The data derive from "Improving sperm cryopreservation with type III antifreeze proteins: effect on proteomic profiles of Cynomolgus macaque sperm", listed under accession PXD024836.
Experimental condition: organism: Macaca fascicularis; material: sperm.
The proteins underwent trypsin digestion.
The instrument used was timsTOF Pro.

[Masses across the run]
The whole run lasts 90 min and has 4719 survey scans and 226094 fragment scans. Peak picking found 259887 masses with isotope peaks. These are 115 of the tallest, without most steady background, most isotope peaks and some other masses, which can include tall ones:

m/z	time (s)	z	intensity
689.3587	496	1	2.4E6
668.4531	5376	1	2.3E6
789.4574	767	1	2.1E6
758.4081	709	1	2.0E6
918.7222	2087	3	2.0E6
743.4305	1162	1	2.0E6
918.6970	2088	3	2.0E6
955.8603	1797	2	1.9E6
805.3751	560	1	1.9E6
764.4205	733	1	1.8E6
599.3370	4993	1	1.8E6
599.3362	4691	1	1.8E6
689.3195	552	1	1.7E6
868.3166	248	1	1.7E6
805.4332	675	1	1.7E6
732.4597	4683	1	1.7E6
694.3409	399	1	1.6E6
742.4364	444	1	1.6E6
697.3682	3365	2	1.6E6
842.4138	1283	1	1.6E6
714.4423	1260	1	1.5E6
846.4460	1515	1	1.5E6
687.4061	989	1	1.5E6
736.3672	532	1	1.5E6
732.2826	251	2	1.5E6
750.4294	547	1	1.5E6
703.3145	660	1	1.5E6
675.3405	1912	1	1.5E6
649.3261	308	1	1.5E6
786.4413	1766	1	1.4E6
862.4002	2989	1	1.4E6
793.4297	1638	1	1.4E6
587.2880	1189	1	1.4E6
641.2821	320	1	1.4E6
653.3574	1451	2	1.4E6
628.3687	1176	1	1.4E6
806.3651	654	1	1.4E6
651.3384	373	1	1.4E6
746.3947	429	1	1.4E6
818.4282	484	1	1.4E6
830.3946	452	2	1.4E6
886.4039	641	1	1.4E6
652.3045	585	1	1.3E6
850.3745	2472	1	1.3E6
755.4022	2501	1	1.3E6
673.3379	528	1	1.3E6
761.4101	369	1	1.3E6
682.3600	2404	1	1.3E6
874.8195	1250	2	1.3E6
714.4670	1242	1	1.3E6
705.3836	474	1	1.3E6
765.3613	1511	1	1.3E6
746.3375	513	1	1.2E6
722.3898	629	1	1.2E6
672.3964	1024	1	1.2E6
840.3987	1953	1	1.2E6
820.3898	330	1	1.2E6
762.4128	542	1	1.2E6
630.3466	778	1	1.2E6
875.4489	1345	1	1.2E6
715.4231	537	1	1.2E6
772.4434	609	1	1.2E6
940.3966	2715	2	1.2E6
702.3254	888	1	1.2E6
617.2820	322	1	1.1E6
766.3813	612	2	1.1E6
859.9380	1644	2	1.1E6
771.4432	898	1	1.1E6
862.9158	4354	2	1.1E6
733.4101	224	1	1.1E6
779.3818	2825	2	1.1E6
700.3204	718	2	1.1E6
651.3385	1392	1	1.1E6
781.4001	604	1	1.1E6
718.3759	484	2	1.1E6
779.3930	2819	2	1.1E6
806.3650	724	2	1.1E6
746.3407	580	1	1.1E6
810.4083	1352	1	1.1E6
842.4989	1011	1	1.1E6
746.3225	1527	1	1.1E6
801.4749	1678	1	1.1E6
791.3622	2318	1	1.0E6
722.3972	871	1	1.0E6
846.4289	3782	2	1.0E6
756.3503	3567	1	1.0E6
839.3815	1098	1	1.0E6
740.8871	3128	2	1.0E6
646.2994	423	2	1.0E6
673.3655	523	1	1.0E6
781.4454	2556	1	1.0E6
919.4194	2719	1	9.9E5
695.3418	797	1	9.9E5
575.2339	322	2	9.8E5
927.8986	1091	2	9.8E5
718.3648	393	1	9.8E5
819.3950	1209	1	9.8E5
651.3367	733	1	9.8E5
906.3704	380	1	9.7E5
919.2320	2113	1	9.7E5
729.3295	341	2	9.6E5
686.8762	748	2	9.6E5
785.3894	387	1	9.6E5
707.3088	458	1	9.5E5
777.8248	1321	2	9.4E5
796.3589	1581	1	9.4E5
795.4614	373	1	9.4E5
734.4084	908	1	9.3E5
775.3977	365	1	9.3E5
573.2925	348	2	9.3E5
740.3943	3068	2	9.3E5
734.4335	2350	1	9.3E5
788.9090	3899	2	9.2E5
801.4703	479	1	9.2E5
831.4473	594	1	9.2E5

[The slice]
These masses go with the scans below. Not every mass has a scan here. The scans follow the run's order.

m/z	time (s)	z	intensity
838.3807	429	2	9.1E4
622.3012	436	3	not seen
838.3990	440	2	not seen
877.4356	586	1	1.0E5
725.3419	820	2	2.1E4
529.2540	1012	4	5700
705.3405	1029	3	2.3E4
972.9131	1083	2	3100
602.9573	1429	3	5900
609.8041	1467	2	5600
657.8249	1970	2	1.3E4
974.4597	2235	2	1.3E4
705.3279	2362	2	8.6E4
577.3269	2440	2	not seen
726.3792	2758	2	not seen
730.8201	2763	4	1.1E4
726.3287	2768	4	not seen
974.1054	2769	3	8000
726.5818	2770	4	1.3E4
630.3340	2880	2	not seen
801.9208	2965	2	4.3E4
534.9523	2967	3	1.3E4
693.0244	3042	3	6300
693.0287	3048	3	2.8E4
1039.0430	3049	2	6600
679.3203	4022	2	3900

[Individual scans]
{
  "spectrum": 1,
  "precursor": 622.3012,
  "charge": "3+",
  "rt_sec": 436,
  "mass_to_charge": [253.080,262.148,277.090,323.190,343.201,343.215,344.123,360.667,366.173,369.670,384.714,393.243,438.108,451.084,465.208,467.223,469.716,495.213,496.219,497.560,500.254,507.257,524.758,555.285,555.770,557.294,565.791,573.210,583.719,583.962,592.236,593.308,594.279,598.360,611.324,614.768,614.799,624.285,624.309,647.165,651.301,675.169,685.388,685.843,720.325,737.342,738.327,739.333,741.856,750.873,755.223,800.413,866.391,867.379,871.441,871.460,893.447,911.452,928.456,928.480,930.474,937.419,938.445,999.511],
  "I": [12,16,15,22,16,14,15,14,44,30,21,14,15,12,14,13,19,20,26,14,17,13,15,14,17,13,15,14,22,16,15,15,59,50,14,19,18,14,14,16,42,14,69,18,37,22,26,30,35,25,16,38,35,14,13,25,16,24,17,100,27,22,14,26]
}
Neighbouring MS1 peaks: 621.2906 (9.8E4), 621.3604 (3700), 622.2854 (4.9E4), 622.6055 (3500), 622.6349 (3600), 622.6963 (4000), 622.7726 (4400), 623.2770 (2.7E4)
Peptide candidates:
1. DHIEVGSQAGADSTRPPK | 99%
Fragment annotation: y5 at 598.36, y6 at 685.39, y6++ at 343.20, y7 at 800.41, y8 at 871.46, y9 at 928.48, y10 at 999.51, y10++ at 500.25, y14++ at 685.84, y17+++ at 583.96, b3 at 366.17, b4 at 495.21, b5 at 594.28, b6 at 651.30, b7 at 738.33, b7++ at 369.67, b8 at 866.39, b9 at 937.42, y9-NH3 at 911.45, y11-H2O++ at 555.29, y11-NH3++ at 555.77, y15-NH3++ at 741.86, b7-H2O at 720.33, b7-H2O++ at 360.67

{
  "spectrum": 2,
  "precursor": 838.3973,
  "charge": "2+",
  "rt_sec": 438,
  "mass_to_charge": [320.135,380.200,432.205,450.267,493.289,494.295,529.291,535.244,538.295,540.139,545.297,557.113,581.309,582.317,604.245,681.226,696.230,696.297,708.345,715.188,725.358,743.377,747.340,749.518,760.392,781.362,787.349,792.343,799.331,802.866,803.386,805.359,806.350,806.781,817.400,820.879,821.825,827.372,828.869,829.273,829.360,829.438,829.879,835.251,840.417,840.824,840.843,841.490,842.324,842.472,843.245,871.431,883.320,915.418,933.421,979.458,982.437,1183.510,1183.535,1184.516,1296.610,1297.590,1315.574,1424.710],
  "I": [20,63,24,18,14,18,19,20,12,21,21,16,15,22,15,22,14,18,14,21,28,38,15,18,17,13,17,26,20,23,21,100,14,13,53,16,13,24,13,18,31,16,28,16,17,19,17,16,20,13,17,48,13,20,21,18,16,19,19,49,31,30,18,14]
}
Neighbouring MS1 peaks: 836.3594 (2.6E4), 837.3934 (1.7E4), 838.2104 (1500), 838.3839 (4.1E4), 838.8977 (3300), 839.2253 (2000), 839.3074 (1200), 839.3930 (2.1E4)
Peptide candidates:
1. AHK[Carbamyl]ISYQPSSTEER | 20%
2. [Carbamyl]-AHKISYQPSSTEER | 15%
Fragment annotation, assuming the first: y7 at 805.36, y8 at 933.42, y10 at 1183.51, y11 at 1296.61, y13++ at 802.87, b3 at 380.20, b4 at 493.29, b6 at 743.38, b7 at 871.43, y5-NH3 at 604.25, y7-H2O at 787.35, y8-H2O at 915.42, b6-H2O at 725.36, parent-NH3++ at 829.88

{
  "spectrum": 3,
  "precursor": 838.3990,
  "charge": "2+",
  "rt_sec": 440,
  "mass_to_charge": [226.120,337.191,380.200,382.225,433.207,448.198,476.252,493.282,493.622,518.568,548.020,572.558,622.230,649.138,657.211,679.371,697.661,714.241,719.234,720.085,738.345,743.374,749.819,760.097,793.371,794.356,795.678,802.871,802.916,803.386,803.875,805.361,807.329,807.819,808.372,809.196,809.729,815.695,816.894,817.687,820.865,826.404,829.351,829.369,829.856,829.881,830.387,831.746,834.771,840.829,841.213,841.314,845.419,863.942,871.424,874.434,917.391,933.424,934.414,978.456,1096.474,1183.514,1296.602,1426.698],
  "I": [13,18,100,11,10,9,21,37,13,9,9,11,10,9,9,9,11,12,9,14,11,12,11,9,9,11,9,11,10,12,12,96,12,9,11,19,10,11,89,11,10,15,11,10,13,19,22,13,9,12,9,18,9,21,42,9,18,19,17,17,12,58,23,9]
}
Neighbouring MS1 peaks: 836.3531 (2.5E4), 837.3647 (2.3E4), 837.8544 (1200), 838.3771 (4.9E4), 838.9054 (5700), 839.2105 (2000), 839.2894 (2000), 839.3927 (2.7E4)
Peptide candidates:
1. AHK[Carbamyl]ISYQPSSTEER | 25%
2. [Carbamyl]-AHKISYQPSSTEER | 15%
Fragment annotation, assuming the first: y3 at 433.21, y7 at 805.36, y8 at 933.42, y9 at 1096.47, y10 at 1183.51, y11 at 1296.60, y13++ at 802.87, b3 at 380.20, b4 at 493.28, b6 at 743.37, b7 at 871.42, y13-NH3++ at 794.36, b4-NH3 at 476.25, parent-NH3++ at 829.88, parent-NH3++ iso1 at 830.39

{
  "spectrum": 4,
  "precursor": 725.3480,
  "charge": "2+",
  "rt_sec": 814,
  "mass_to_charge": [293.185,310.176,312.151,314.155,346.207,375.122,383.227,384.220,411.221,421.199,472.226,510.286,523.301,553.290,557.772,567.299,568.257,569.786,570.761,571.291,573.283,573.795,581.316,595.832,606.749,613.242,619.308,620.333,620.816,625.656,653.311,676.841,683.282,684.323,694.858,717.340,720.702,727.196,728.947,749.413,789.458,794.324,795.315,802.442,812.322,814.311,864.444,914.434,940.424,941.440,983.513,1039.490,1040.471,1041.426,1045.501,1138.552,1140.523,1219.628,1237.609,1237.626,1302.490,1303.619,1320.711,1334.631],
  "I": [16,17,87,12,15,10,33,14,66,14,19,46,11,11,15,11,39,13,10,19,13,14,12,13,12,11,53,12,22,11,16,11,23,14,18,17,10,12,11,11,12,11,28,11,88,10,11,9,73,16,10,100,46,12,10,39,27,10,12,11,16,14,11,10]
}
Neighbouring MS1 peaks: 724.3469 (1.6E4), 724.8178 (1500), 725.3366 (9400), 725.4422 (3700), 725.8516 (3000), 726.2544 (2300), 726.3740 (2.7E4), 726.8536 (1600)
Peptide candidates:
1. PDVVVKEDEEYK | 99%
Fragment annotation: y2 at 310.18, y4 at 568.26, y5 at 683.28, y6 at 812.32, y7 at 940.42, y8 at 1039.49, y9 at 1138.55, y9++ at 569.79, y10 at 1237.63, y10++ at 619.31, y11++ at 676.84, b3 at 312.15, b4 at 411.22, b5 at 510.29, b7++ at 384.22, b10 at 1140.52, b10++ at 570.76, b11 at 1303.62, y3-H2O at 421.20, y6-H2O at 794.32, y6-NH3 at 795.32, y10-H2O at 1219.63, y11-H2O at 1334.63, b7-H2O at 749.41, b8-H2O at 864.44, a4 at 383.23

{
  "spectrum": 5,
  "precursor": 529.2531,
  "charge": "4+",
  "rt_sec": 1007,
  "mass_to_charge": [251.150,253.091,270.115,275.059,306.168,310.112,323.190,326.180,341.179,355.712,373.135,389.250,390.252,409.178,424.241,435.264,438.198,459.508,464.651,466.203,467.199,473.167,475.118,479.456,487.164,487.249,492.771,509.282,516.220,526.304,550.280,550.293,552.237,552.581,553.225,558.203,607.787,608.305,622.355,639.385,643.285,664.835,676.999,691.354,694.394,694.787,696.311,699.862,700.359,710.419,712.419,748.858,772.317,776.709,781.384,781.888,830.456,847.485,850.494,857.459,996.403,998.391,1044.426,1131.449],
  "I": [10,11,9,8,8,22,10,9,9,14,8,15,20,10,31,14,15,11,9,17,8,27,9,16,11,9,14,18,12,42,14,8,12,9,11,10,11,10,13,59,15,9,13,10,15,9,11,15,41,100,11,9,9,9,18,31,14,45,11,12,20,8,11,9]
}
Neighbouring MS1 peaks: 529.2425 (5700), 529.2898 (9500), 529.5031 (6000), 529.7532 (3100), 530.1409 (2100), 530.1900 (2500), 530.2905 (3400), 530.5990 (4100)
Peptide candidates:
1. SGVGDHYALDDHHALHLTR | 99%
Fragment annotation: y3 at 389.25, y4 at 526.30, y5 at 639.39, y6 at 710.42, y6++ at 355.71, y7 at 847.49, y7++ at 424.24, y8++ at 492.77, y9++ at 550.29, y10++ at 607.79, y12++ at 699.86, y13++ at 781.38, b6 at 553.23, y4-NH3 at 509.28, y5-NH3 at 622.36, y7-NH3 at 830.46, y12-NH3++ at 691.35, internal DH at 253.09, internal GDH at 310.11, internal VGDH at 409.18, internal ALHL at 435.26, y13++ iso1 at 781.89

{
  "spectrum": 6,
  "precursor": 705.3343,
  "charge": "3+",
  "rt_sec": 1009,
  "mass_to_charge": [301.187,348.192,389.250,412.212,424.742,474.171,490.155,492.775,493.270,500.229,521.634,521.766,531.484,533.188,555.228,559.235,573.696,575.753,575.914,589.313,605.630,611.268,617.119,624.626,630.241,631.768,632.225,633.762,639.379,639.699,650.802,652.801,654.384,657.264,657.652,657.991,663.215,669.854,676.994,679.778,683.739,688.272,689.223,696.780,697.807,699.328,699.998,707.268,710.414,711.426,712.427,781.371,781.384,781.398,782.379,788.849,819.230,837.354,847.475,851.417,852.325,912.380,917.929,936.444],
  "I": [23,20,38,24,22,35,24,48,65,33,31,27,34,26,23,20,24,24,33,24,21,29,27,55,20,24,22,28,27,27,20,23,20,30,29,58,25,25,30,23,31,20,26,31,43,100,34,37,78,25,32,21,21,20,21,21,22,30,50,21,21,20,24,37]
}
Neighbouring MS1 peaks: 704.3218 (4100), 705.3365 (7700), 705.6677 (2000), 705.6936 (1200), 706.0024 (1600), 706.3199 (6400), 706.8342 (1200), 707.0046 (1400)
The same neutral mass as scan 5, in a different charge state and at about the same time. Recurring here: scan 5's y3, y7, y8++ and y13++.
Peptide candidates:
1. SGVGDHYALDDHHALHLTR | 60%
Fragment annotation: y3 at 389.25, y7 at 847.48, y8++ at 492.78, y13++ at 781.40, parent-H2O+++ at 699.33

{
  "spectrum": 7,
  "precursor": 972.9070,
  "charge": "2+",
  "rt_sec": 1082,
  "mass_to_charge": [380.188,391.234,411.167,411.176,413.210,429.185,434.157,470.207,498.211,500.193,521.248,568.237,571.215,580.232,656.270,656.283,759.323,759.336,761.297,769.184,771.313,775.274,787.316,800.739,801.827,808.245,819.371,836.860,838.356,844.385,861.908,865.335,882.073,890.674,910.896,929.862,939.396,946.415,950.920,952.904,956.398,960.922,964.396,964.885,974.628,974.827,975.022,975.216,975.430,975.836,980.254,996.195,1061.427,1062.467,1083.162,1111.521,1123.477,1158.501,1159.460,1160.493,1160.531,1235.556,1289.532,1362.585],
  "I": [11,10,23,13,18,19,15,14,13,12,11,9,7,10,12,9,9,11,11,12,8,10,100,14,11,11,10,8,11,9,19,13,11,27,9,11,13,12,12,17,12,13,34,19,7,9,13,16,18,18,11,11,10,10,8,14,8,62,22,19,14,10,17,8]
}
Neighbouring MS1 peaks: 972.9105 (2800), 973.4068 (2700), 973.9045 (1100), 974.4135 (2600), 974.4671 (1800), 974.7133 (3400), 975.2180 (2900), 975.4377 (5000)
Peptide candidates:
1. C[Carbamidomethyl]IHSSAMPQNYQDSLGH | 80%
Fragment annotation: y4 at 413.21, y7 at 819.37, y10 at 1158.50, b3 at 411.18, b4 at 498.21, b6 at 656.28, b7 at 787.32, b11 at 1289.53, y14-NH3++ at 759.32, b14-NH3++ at 801.83, parent-NH3++ at 964.40

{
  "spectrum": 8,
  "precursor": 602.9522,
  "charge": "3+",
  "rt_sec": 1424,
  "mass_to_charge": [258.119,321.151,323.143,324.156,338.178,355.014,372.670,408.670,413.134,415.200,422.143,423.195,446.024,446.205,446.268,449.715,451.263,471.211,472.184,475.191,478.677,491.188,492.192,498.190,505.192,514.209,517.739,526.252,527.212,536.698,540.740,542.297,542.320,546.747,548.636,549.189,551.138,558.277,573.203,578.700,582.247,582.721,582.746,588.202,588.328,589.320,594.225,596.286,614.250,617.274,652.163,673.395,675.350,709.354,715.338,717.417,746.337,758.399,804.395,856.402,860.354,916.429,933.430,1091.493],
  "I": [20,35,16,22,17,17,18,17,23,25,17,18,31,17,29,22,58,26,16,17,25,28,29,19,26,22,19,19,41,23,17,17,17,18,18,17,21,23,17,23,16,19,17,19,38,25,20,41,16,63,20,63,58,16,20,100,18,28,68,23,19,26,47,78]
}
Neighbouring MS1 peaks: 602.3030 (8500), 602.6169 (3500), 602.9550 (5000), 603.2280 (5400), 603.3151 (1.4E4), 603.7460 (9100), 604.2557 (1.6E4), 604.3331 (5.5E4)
Peptide candidates:
1. GHQFFVGTEESHIYR | 99%
Fragment annotation: y2 at 338.18, y3 at 451.26, y4 at 588.33, y5 at 675.35, y6 at 804.40, y7 at 933.43, y8++ at 517.74, y9 at 1091.49, b3 at 323.14, b5 at 617.27, y2-NH3 at 321.15, b8-H2O at 856.40, internal QFF at 423.20

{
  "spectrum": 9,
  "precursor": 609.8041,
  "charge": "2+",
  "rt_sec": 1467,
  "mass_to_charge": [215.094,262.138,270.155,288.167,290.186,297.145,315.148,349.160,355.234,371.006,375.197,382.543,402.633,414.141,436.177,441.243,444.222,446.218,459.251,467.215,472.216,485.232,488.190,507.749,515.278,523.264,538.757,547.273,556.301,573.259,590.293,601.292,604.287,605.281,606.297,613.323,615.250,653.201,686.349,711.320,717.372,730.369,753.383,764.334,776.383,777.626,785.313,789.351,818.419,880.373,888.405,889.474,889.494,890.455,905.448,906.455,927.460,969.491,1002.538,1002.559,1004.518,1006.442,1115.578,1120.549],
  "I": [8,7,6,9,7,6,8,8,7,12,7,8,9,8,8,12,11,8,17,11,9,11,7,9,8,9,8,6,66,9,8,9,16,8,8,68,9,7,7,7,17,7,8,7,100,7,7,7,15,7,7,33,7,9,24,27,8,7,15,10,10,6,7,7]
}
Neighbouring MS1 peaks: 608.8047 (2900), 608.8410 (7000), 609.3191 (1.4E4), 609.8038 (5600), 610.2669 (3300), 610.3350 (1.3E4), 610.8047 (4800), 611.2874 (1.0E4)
Peptide candidates:
1. VDVSTLNVEDK | 90%
Fragment annotation: y2 at 262.14, y5 at 604.29, y6 at 717.37, y7 at 818.42, y8 at 905.45, y9 at 1004.52, y8-H2O++ at 444.22, parent-NH3++ at 601.29, y8 iso1 at 906.46

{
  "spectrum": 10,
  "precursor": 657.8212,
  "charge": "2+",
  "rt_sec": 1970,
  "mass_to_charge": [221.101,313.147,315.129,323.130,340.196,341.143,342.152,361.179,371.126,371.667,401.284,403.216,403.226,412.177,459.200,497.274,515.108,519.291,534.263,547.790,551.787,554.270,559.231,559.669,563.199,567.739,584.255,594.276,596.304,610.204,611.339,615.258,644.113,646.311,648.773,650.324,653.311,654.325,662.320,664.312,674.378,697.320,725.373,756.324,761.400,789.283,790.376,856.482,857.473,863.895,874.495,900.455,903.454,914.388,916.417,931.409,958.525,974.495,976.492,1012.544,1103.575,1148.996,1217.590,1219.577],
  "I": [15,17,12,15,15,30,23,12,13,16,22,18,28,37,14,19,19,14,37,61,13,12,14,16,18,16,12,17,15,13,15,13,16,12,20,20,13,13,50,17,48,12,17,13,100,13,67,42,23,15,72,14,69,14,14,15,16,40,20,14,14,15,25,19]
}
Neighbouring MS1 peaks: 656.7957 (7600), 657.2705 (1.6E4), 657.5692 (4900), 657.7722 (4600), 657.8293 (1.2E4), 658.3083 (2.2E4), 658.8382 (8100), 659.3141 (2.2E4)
Peptide candidates:
1. PDQALQQMLDR | 99%
Fragment annotation: y3 at 403.23, y4 at 534.26, y5 at 662.32, y6 at 790.38, y7 at 903.45, y8 at 974.50, y9++ at 551.79, y10 at 1217.59, b3 at 341.14, b4 at 412.18, b6 at 653.31, b3-H2O at 323.13, a3 at 313.15, internal DQA at 315.13

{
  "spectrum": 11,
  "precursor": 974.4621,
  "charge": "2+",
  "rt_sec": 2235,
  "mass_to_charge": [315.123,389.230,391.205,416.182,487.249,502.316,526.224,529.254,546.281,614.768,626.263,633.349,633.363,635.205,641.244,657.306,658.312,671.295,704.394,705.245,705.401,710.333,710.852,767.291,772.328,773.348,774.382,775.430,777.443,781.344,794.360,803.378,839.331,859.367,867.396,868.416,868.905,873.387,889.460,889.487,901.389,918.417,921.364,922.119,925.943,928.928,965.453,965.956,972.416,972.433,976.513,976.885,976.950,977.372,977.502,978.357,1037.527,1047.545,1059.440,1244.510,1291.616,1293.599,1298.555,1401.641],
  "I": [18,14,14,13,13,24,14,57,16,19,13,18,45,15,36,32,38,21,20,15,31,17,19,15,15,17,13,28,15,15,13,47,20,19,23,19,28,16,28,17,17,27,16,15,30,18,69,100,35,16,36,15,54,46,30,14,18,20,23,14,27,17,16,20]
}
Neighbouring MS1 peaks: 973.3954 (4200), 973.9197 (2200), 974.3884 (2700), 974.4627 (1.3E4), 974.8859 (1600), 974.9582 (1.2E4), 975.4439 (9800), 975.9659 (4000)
Peptide candidates:
1. LTEGQQDEASNAAMLLEK | 99%
Fragment annotation: y4 at 502.32, y5 at 633.36, y6 at 704.39, y7 at 775.43, y8 at 889.49, y9 at 976.51, y10 at 1047.55, y12 at 1291.62, y13++ at 710.33, y14++ at 774.38, y16++ at 867.40, b5 at 529.25, b6 at 657.31, b8 at 901.39, b9 at 972.43, b10 at 1059.44, b12 at 1244.51, y13-H2O at 1401.64, y15-NH3++ at 794.36, b13-NH3 at 1298.56, a8 at 873.39, parent-H2O++ at 965.45, parent-NH3++ at 965.96

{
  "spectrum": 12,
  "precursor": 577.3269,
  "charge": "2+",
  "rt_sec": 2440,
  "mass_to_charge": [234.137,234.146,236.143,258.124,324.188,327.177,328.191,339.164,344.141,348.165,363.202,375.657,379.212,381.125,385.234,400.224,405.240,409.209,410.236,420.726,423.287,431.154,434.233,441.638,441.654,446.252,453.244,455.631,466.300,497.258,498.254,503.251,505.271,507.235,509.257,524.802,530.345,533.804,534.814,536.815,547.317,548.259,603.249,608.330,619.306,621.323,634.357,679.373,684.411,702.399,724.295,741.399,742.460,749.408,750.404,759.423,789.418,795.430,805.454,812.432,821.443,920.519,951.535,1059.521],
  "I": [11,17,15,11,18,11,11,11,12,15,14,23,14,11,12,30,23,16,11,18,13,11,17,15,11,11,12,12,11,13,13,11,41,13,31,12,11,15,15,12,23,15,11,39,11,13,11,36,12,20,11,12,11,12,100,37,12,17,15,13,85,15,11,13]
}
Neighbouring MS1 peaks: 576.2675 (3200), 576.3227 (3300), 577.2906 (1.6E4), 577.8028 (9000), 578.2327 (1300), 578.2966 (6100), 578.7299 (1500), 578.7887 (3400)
Peptide candidates:
1. D[Dehydrated]LLAGGVAAAVSK | 85%
Fragment annotation: y2 at 234.15, y8 at 702.40, y9 at 759.42, b3 at 324.19, b6 at 509.26, b7 at 608.33, b8 at 679.37, b9 at 750.40, b10 at 821.44, b11 at 920.52, y8-H2O at 684.41, b5-H2O at 434.23

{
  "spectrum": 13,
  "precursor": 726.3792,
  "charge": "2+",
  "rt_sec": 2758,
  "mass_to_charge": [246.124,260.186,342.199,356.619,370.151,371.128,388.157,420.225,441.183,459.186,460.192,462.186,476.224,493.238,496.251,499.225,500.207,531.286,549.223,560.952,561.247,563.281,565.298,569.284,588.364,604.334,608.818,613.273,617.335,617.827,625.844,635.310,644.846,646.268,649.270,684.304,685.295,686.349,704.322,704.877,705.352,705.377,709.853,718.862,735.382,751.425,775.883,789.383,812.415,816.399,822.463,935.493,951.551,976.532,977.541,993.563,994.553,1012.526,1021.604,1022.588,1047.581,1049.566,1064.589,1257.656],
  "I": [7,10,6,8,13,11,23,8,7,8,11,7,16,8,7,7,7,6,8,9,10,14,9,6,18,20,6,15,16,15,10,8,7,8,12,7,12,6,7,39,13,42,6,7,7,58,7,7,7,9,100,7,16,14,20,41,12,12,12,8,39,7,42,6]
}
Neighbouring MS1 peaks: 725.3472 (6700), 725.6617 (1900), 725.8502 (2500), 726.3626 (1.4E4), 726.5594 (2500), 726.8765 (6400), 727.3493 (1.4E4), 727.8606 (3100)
Peptide candidates:
1. NSWAK[Carbamyl]AYNTLIK | 90%
Fragment annotation: y5 at 588.36, y6 at 751.43, y7 at 822.46, y8 at 993.56, y9 at 1064.59, y10++ at 625.84, b3 at 388.16, y8-NH3 at 976.53, y9-NH3 at 1047.58, y10-NH3++ at 617.34, b3-H2O at 370.15, b3-NH3 at 371.13, b4-H2O at 441.18, b5-NH3 at 613.27, b6-NH3 at 684.30

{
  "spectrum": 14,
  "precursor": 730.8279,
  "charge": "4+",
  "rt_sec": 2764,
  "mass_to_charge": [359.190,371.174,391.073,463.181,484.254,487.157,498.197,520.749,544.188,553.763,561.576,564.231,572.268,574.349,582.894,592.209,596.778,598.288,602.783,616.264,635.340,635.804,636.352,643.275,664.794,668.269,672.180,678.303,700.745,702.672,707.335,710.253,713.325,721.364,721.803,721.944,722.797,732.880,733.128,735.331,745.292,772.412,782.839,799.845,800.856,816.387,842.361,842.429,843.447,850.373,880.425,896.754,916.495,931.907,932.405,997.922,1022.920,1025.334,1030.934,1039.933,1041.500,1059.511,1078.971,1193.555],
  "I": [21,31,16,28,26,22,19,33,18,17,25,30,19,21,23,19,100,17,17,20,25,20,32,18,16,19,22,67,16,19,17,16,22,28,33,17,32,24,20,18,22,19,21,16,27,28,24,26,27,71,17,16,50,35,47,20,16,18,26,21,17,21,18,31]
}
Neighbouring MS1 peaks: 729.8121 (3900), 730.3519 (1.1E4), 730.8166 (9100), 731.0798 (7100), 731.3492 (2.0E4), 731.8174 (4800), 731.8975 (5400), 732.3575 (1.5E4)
Peptide candidates:
1. TEKPC[Carbamidomethyl]LLSEYTENYPC[Carbamidomethyl]YHSYLPR | 99%
Fragment annotation: y5 at 635.34, y6 at 772.41, y9++ at 596.78, y10++ at 678.30, y11++ at 735.33, y12++ at 799.85, y13++ at 850.37, y14++ at 931.91, y16++ at 1039.93, b3 at 359.19, b5 at 616.26, b7 at 842.43, y16-H2O++ at 1030.93, b9-NH3 at 1041.50, b9-H2O++ at 520.75, b10-NH3++ at 602.78, internal PC[Carbamidomethyl]LL at 484.25, y14++ iso1 at 932.41

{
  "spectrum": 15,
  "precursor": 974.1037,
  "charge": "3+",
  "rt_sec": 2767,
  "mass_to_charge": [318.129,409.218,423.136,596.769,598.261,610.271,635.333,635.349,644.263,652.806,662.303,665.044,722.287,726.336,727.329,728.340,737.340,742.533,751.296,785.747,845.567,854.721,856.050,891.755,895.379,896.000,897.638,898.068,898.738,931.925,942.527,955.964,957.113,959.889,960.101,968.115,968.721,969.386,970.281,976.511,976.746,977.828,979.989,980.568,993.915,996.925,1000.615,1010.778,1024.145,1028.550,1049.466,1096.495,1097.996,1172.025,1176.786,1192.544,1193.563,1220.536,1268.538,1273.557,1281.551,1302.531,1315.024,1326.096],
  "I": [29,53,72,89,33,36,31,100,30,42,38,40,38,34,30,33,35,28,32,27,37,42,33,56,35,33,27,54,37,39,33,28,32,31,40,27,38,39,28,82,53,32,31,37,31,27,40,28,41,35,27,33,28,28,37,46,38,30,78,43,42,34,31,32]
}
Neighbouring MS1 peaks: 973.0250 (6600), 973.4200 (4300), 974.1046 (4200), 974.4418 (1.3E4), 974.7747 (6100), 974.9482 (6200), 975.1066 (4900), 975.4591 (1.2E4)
Peptide candidates:
1. TEKPC[Carbamidomethyl]LLSEYTENYPC[Carbamidomethyl]YHSYLPR | 90%
Fragment annotation: y5 at 635.35, y9 at 1192.54, y14++ at 931.93, y17++ at 1096.50, y20++ at 1281.55, y20+++ at 854.72, b12++ at 726.34, b20++ at 1268.54, b5-H2O at 598.26, b11-H2O++ at 652.81, parent-H2O+++ at 968.12

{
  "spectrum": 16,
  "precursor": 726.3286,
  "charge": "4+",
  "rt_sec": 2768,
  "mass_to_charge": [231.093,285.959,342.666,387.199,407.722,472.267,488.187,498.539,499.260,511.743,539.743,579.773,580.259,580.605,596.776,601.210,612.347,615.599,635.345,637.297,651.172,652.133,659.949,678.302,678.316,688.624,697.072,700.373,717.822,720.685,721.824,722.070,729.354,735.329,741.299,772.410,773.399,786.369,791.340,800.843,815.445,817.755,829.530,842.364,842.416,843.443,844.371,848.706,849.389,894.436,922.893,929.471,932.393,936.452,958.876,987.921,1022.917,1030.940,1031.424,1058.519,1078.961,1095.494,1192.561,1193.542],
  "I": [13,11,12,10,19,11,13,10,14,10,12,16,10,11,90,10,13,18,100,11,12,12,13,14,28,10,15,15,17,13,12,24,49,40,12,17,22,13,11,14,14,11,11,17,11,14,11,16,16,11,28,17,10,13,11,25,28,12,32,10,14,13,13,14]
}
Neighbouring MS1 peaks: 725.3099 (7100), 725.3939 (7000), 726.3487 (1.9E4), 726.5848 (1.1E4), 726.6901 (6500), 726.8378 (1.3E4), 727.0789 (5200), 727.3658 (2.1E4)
Against scan 14, this peptide measures about 18.00 Da lighter. Recurring here: scan 14's y5, y6, y9++, y10++ and y11++. Moved by the same mass, divided by the ion's charge: scan 14's y14++ to 922.89, y16++ to 1030.94.
Peptide candidates:
1. TEKPC[Carbamidomethyl]LLSEYT[Dehydrated]ENYPC[Carbamidomethyl]YHSYLPR | 55%
2. TEKPC[Carbamidomethyl]LLSEYTE[Dehydrated]NYPC[Carbamidomethyl]YHSYLPR | 30%
Fragment annotation, assuming the first: y5 at 635.35, y6 at 772.41, y8 at 1095.49, y9 at 1192.56, y9++ at 596.78, y10++ at 678.32, y11++ at 735.33, y14++ at 922.89, y14+++ at 615.60, y16++ at 1030.94, y20+++ at 848.71, b2 at 231.09, b6 at 729.35, b8 at 929.47, b9 at 1058.52, y8-NH3++ at 539.74, y12-NH3++ at 791.34, y17-NH3++ at 1078.96, parent-H2O++++ at 721.82, parent-NH3++++ at 722.07, internal C[Carbamidomethyl]LL at 387.20

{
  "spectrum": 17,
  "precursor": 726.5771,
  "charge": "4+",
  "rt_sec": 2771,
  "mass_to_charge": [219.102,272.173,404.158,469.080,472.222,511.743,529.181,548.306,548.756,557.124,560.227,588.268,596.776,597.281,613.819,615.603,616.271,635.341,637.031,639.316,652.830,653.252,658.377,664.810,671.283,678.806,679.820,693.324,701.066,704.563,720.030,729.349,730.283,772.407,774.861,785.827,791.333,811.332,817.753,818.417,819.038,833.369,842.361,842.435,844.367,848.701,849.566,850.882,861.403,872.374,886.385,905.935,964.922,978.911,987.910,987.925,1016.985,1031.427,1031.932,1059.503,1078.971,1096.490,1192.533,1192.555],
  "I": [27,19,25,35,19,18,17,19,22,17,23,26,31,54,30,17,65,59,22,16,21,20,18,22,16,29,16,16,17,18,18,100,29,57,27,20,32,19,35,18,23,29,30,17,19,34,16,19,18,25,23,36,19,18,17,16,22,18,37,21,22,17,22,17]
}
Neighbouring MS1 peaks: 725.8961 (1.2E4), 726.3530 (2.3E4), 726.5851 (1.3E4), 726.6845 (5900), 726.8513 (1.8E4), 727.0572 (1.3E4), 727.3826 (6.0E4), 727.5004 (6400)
Peptide candidates:
1. TEKPC[Carbamidomethyl]LLSEYTEN[Ammonia-loss]YPC[Carbamidomethyl]YHSYLPR | 35%
Fragment annotation: y2 at 272.17, y4 at 548.31, y5 at 635.34, y6 at 772.41, y9 at 1192.56, y9++ at 596.78, y12++ at 791.33, y15++ at 987.93, y16++ at 1031.43, y20++++ at 637.03, b5 at 616.27, b6 at 729.35, b7 at 842.44, b13++ at 774.86, y9-NH3++ at 588.27, y13-NH3++ at 833.37, y15-H2O++ at 978.91, y17-H2O++ at 1078.97, y16++ iso1 at 1031.93

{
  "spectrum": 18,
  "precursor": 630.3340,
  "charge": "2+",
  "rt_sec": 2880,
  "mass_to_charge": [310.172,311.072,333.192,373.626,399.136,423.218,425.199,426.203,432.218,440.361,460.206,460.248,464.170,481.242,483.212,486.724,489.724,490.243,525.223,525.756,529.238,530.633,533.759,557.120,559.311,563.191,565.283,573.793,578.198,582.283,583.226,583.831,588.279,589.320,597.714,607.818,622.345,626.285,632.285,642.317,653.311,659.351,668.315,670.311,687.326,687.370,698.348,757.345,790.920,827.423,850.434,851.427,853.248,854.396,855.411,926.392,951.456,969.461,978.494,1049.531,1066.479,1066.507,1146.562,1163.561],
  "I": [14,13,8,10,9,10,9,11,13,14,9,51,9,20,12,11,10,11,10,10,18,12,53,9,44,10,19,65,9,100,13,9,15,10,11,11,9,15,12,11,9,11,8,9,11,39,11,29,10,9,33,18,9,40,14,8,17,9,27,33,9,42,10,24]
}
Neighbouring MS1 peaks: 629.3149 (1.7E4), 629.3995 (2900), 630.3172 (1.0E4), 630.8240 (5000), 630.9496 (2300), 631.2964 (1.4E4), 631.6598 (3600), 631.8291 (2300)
Peptide candidates:
1. IPAQYQVPSTR | 99%
Fragment annotation: y4 at 460.25, y5 at 559.31, y6 at 687.37, y7 at 850.43, y8 at 978.49, y9 at 1049.53, y10++ at 573.79, y8-NH3++ at 481.24, y10-NH3++ at 565.28

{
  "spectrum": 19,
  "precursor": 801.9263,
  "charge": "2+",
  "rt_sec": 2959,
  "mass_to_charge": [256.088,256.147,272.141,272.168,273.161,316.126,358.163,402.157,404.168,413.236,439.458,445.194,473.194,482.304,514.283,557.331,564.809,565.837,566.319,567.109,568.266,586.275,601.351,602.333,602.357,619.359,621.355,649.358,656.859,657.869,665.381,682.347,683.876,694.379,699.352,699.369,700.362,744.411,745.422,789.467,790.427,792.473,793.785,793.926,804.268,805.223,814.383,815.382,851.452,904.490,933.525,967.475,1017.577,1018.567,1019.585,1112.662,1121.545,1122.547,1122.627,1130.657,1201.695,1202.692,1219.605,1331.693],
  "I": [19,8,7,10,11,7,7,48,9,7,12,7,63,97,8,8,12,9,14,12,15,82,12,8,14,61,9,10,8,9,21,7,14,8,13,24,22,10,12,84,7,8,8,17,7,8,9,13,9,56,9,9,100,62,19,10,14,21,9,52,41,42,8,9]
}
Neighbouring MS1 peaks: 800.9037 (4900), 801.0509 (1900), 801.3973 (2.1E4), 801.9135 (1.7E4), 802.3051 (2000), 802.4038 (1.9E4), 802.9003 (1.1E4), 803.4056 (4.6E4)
Peptide candidates:
1. DSAQALLDGLHPLPR | 99%
Fragment annotation: y2 at 272.17, y4 at 482.30, y5 at 619.36, y7 at 789.47, y8 at 904.49, y9 at 1017.58, y10 at 1130.66, y10++ at 565.84, y11 at 1201.70, y11++ at 601.35, y12++ at 665.38, y14++ at 744.41, b4 at 402.16, b5 at 473.19, b6 at 586.28, b7 at 699.37, b8 at 814.38, b11 at 1121.55, b13 at 1331.69, y5-NH3 at 602.33, y10-H2O at 1112.66, y12-NH3++ at 656.86, b3-H2O at 256.09, b6-H2O at 568.27, b7-NH3 at 682.35, b10-NH3 at 967.48, internal ALLD at 413.24, y11 iso1 at 1202.69

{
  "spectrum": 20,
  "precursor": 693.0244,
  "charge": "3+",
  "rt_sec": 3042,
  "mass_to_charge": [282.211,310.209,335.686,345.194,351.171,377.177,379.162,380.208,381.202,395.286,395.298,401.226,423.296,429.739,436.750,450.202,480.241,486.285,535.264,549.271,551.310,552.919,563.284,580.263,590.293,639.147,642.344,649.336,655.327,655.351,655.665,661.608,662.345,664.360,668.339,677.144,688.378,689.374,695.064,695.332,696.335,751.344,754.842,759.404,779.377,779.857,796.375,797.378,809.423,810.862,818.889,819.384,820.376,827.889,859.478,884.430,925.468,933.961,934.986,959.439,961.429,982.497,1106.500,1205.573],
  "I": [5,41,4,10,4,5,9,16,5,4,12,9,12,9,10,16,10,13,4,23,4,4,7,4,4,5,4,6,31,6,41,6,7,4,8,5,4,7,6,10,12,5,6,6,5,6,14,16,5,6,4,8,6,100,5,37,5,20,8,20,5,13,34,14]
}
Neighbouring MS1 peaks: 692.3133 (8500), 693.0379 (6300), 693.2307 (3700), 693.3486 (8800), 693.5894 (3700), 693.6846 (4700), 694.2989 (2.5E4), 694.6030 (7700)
Peptide candidates:
1. LPVIPGSHAVFYTTNFGEK | 99%
Fragment annotation: y4 at 480.24, y6 at 695.33, y7 at 796.38, y8 at 959.44, y9 at 1106.50, y10 at 1205.57, y14++ at 779.38, y15++ at 827.89, y16++ at 884.43, y17++ at 933.96, y18++ at 982.50, y18+++ at 655.33, b3 at 310.21, b4 at 423.30, b8++ at 401.23, b9++ at 436.75, b10++ at 486.29, y15-H2O++ at 818.89, y15-NH3++ at 819.38, y17-NH3++ at 925.47, a3 at 282.21, a4 at 395.30, internal PGSHAV at 549.27, internal PVIPGS at 551.31, y18+++ iso1 at 655.67

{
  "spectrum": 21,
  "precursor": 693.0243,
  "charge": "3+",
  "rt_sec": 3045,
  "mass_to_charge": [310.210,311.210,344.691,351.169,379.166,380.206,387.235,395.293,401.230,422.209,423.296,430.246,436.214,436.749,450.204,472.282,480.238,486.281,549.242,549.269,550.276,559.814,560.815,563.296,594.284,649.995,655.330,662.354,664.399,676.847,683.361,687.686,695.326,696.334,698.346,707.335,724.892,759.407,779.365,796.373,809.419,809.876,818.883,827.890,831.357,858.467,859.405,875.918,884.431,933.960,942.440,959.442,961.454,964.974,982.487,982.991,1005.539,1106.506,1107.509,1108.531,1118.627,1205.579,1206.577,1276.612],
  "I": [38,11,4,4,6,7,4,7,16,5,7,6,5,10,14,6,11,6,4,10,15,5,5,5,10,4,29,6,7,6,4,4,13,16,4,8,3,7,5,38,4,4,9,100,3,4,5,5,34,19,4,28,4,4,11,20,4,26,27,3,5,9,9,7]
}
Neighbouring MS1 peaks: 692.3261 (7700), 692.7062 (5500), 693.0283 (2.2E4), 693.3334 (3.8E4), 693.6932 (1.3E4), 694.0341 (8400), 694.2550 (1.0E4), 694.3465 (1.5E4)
The same precursor as scan 20 and at about the same time. The peaks in common include that scan's y9, y10, y14++, y15++, y16++, y17++, y18++ and y18+++.
Peptide candidates:
1. LPVIPGSHAVFYTTNFGEK | 99%
Fragment annotation: y4 at 480.24, y5 at 594.28, y6 at 695.33, y7 at 796.37, y8 at 959.44, y9 at 1106.51, y10 at 1205.58, y11 at 1276.61, y12++ at 707.34, y14++ at 779.37, y15++ at 827.89, y16++ at 884.43, y17++ at 933.96, y18++ at 982.49, y18+++ at 655.33, b3 at 310.21, b4 at 423.30, b7 at 664.40, b8++ at 401.23, b9++ at 436.75, b10++ at 486.28, b11 at 1118.63, b11++ at 559.81, y15-H2O++ at 818.88, y16-NH3++ at 875.92, internal PGSH at 379.17, internal PGSHA at 450.20, y18++ iso1 at 982.99, y9 iso1 at 1107.51, y10 iso1 at 1206.58

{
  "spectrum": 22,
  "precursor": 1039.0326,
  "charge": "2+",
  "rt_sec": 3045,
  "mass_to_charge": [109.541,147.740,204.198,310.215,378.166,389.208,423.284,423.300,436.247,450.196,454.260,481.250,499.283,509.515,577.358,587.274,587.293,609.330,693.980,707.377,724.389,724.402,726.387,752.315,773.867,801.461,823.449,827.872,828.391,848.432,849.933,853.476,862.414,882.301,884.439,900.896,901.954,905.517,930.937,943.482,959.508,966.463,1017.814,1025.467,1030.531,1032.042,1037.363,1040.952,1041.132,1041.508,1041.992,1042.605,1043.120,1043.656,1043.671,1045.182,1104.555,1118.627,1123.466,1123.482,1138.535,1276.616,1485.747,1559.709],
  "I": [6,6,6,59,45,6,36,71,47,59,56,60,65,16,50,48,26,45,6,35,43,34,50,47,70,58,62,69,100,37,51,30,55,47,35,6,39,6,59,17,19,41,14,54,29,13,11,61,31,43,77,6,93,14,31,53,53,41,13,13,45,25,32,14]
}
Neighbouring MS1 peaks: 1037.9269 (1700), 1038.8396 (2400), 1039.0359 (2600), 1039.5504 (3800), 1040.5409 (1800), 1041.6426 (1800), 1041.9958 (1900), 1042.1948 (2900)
The same neutral mass as scan 21, in a different charge state and at about the same time. The peaks in common include that scan's b3, b4, b11, y11 and y16++.
Peptide candidates:
1. LPVIPGSHAVFYTTNFGEK | 60%
Fragment annotation: y11 at 1276.62, y16++ at 884.44, b3 at 310.22, b4 at 423.30, b8 at 801.46, b11 at 1118.63, parent-NH3++ at 1030.53

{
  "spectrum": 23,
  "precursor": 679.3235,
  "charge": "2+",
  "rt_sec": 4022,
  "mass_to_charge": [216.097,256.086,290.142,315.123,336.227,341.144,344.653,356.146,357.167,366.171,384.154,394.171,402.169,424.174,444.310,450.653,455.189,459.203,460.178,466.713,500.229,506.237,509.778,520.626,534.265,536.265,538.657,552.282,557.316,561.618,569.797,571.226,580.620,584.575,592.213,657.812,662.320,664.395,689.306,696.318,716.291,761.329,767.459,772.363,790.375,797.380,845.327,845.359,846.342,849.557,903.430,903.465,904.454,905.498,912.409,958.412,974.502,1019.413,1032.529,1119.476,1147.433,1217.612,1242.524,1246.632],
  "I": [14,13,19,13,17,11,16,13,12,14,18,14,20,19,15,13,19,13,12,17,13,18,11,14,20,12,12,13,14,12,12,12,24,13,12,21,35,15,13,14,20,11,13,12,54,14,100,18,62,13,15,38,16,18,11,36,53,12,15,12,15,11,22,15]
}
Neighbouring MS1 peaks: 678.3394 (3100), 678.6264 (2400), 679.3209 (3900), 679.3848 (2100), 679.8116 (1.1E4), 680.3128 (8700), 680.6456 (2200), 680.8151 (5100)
Compared with scan 10, this peptide measures about 43.00 Da heavier. Recurring here: scan 10's y4, y5, y6, y7, y8 and y10. Moved by the same mass: scan 10's b3 to 384.15, b4 to 455.19, b6 to 696.32.
Peptide candidates:
1. [Carbamyl]-PDQALQQMLDR | 85%
Fragment annotation: y2 at 290.14, y4 at 534.27, y5 at 662.32, y6 at 790.38, y7 at 903.47, y8 at 974.50, y10 at 1217.61, b2 at 256.09, b3 at 384.15, b4 at 455.19, b6 at 696.32, y6-H2O at 772.36

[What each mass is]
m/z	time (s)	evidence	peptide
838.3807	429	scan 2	AHK[Carbamyl]ISYQPSSTEER (only a guess)
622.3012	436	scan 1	DHIEVGSQAGADSTRPPK
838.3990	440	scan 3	AHK[Carbamyl]ISYQPSSTEER (only a guess)
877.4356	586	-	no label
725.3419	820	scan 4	PDVVVKEDEEYK
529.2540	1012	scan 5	SGVGDHYALDDHHALHLTR
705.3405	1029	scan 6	SGVGDHYALDDHHALHLTR (uncertain)
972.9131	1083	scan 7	C[Carbamidomethyl]IHSSAMPQNYQDSLGH (uncertain)
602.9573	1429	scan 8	GHQFFVGTEESHIYR
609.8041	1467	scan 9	VDVSTLNVEDK
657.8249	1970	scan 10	PDQALQQMLDR
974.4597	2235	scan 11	LTEGQQDEASNAAMLLEK
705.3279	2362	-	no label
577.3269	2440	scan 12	D[Dehydrated]LLAGGVAAAVSK
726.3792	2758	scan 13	NSWAK[Carbamyl]AYNTLIK
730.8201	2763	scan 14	TEKPC[Carbamidomethyl]LLSEYTENYPC[Carbamidomethyl]YHSYLPR
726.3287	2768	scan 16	TEKPC[Carbamidomethyl]LLSEYT[Dehydrated]ENYPC[Carbamidomethyl]YHSYLPR (site uncertain)
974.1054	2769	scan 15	TEKPC[Carbamidomethyl]LLSEYTENYPC[Carbamidomethyl]YHSYLPR
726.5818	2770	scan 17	TEKPC[Carbamidomethyl]LLSEYTEN[Ammonia-loss]YPC[Carbamidomethyl]YHSYLPR (only a guess)
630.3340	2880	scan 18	IPAQYQVPSTR
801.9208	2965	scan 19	DSAQALLDGLHPLPR
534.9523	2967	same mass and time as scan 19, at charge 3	DSAQALLDGLHPLPR
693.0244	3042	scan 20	LPVIPGSHAVFYTTNFGEK
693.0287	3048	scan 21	LPVIPGSHAVFYTTNFGEK
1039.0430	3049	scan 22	LPVIPGSHAVFYTTNFGEK (uncertain)
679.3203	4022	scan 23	[Carbamyl]-PDQALQQMLDR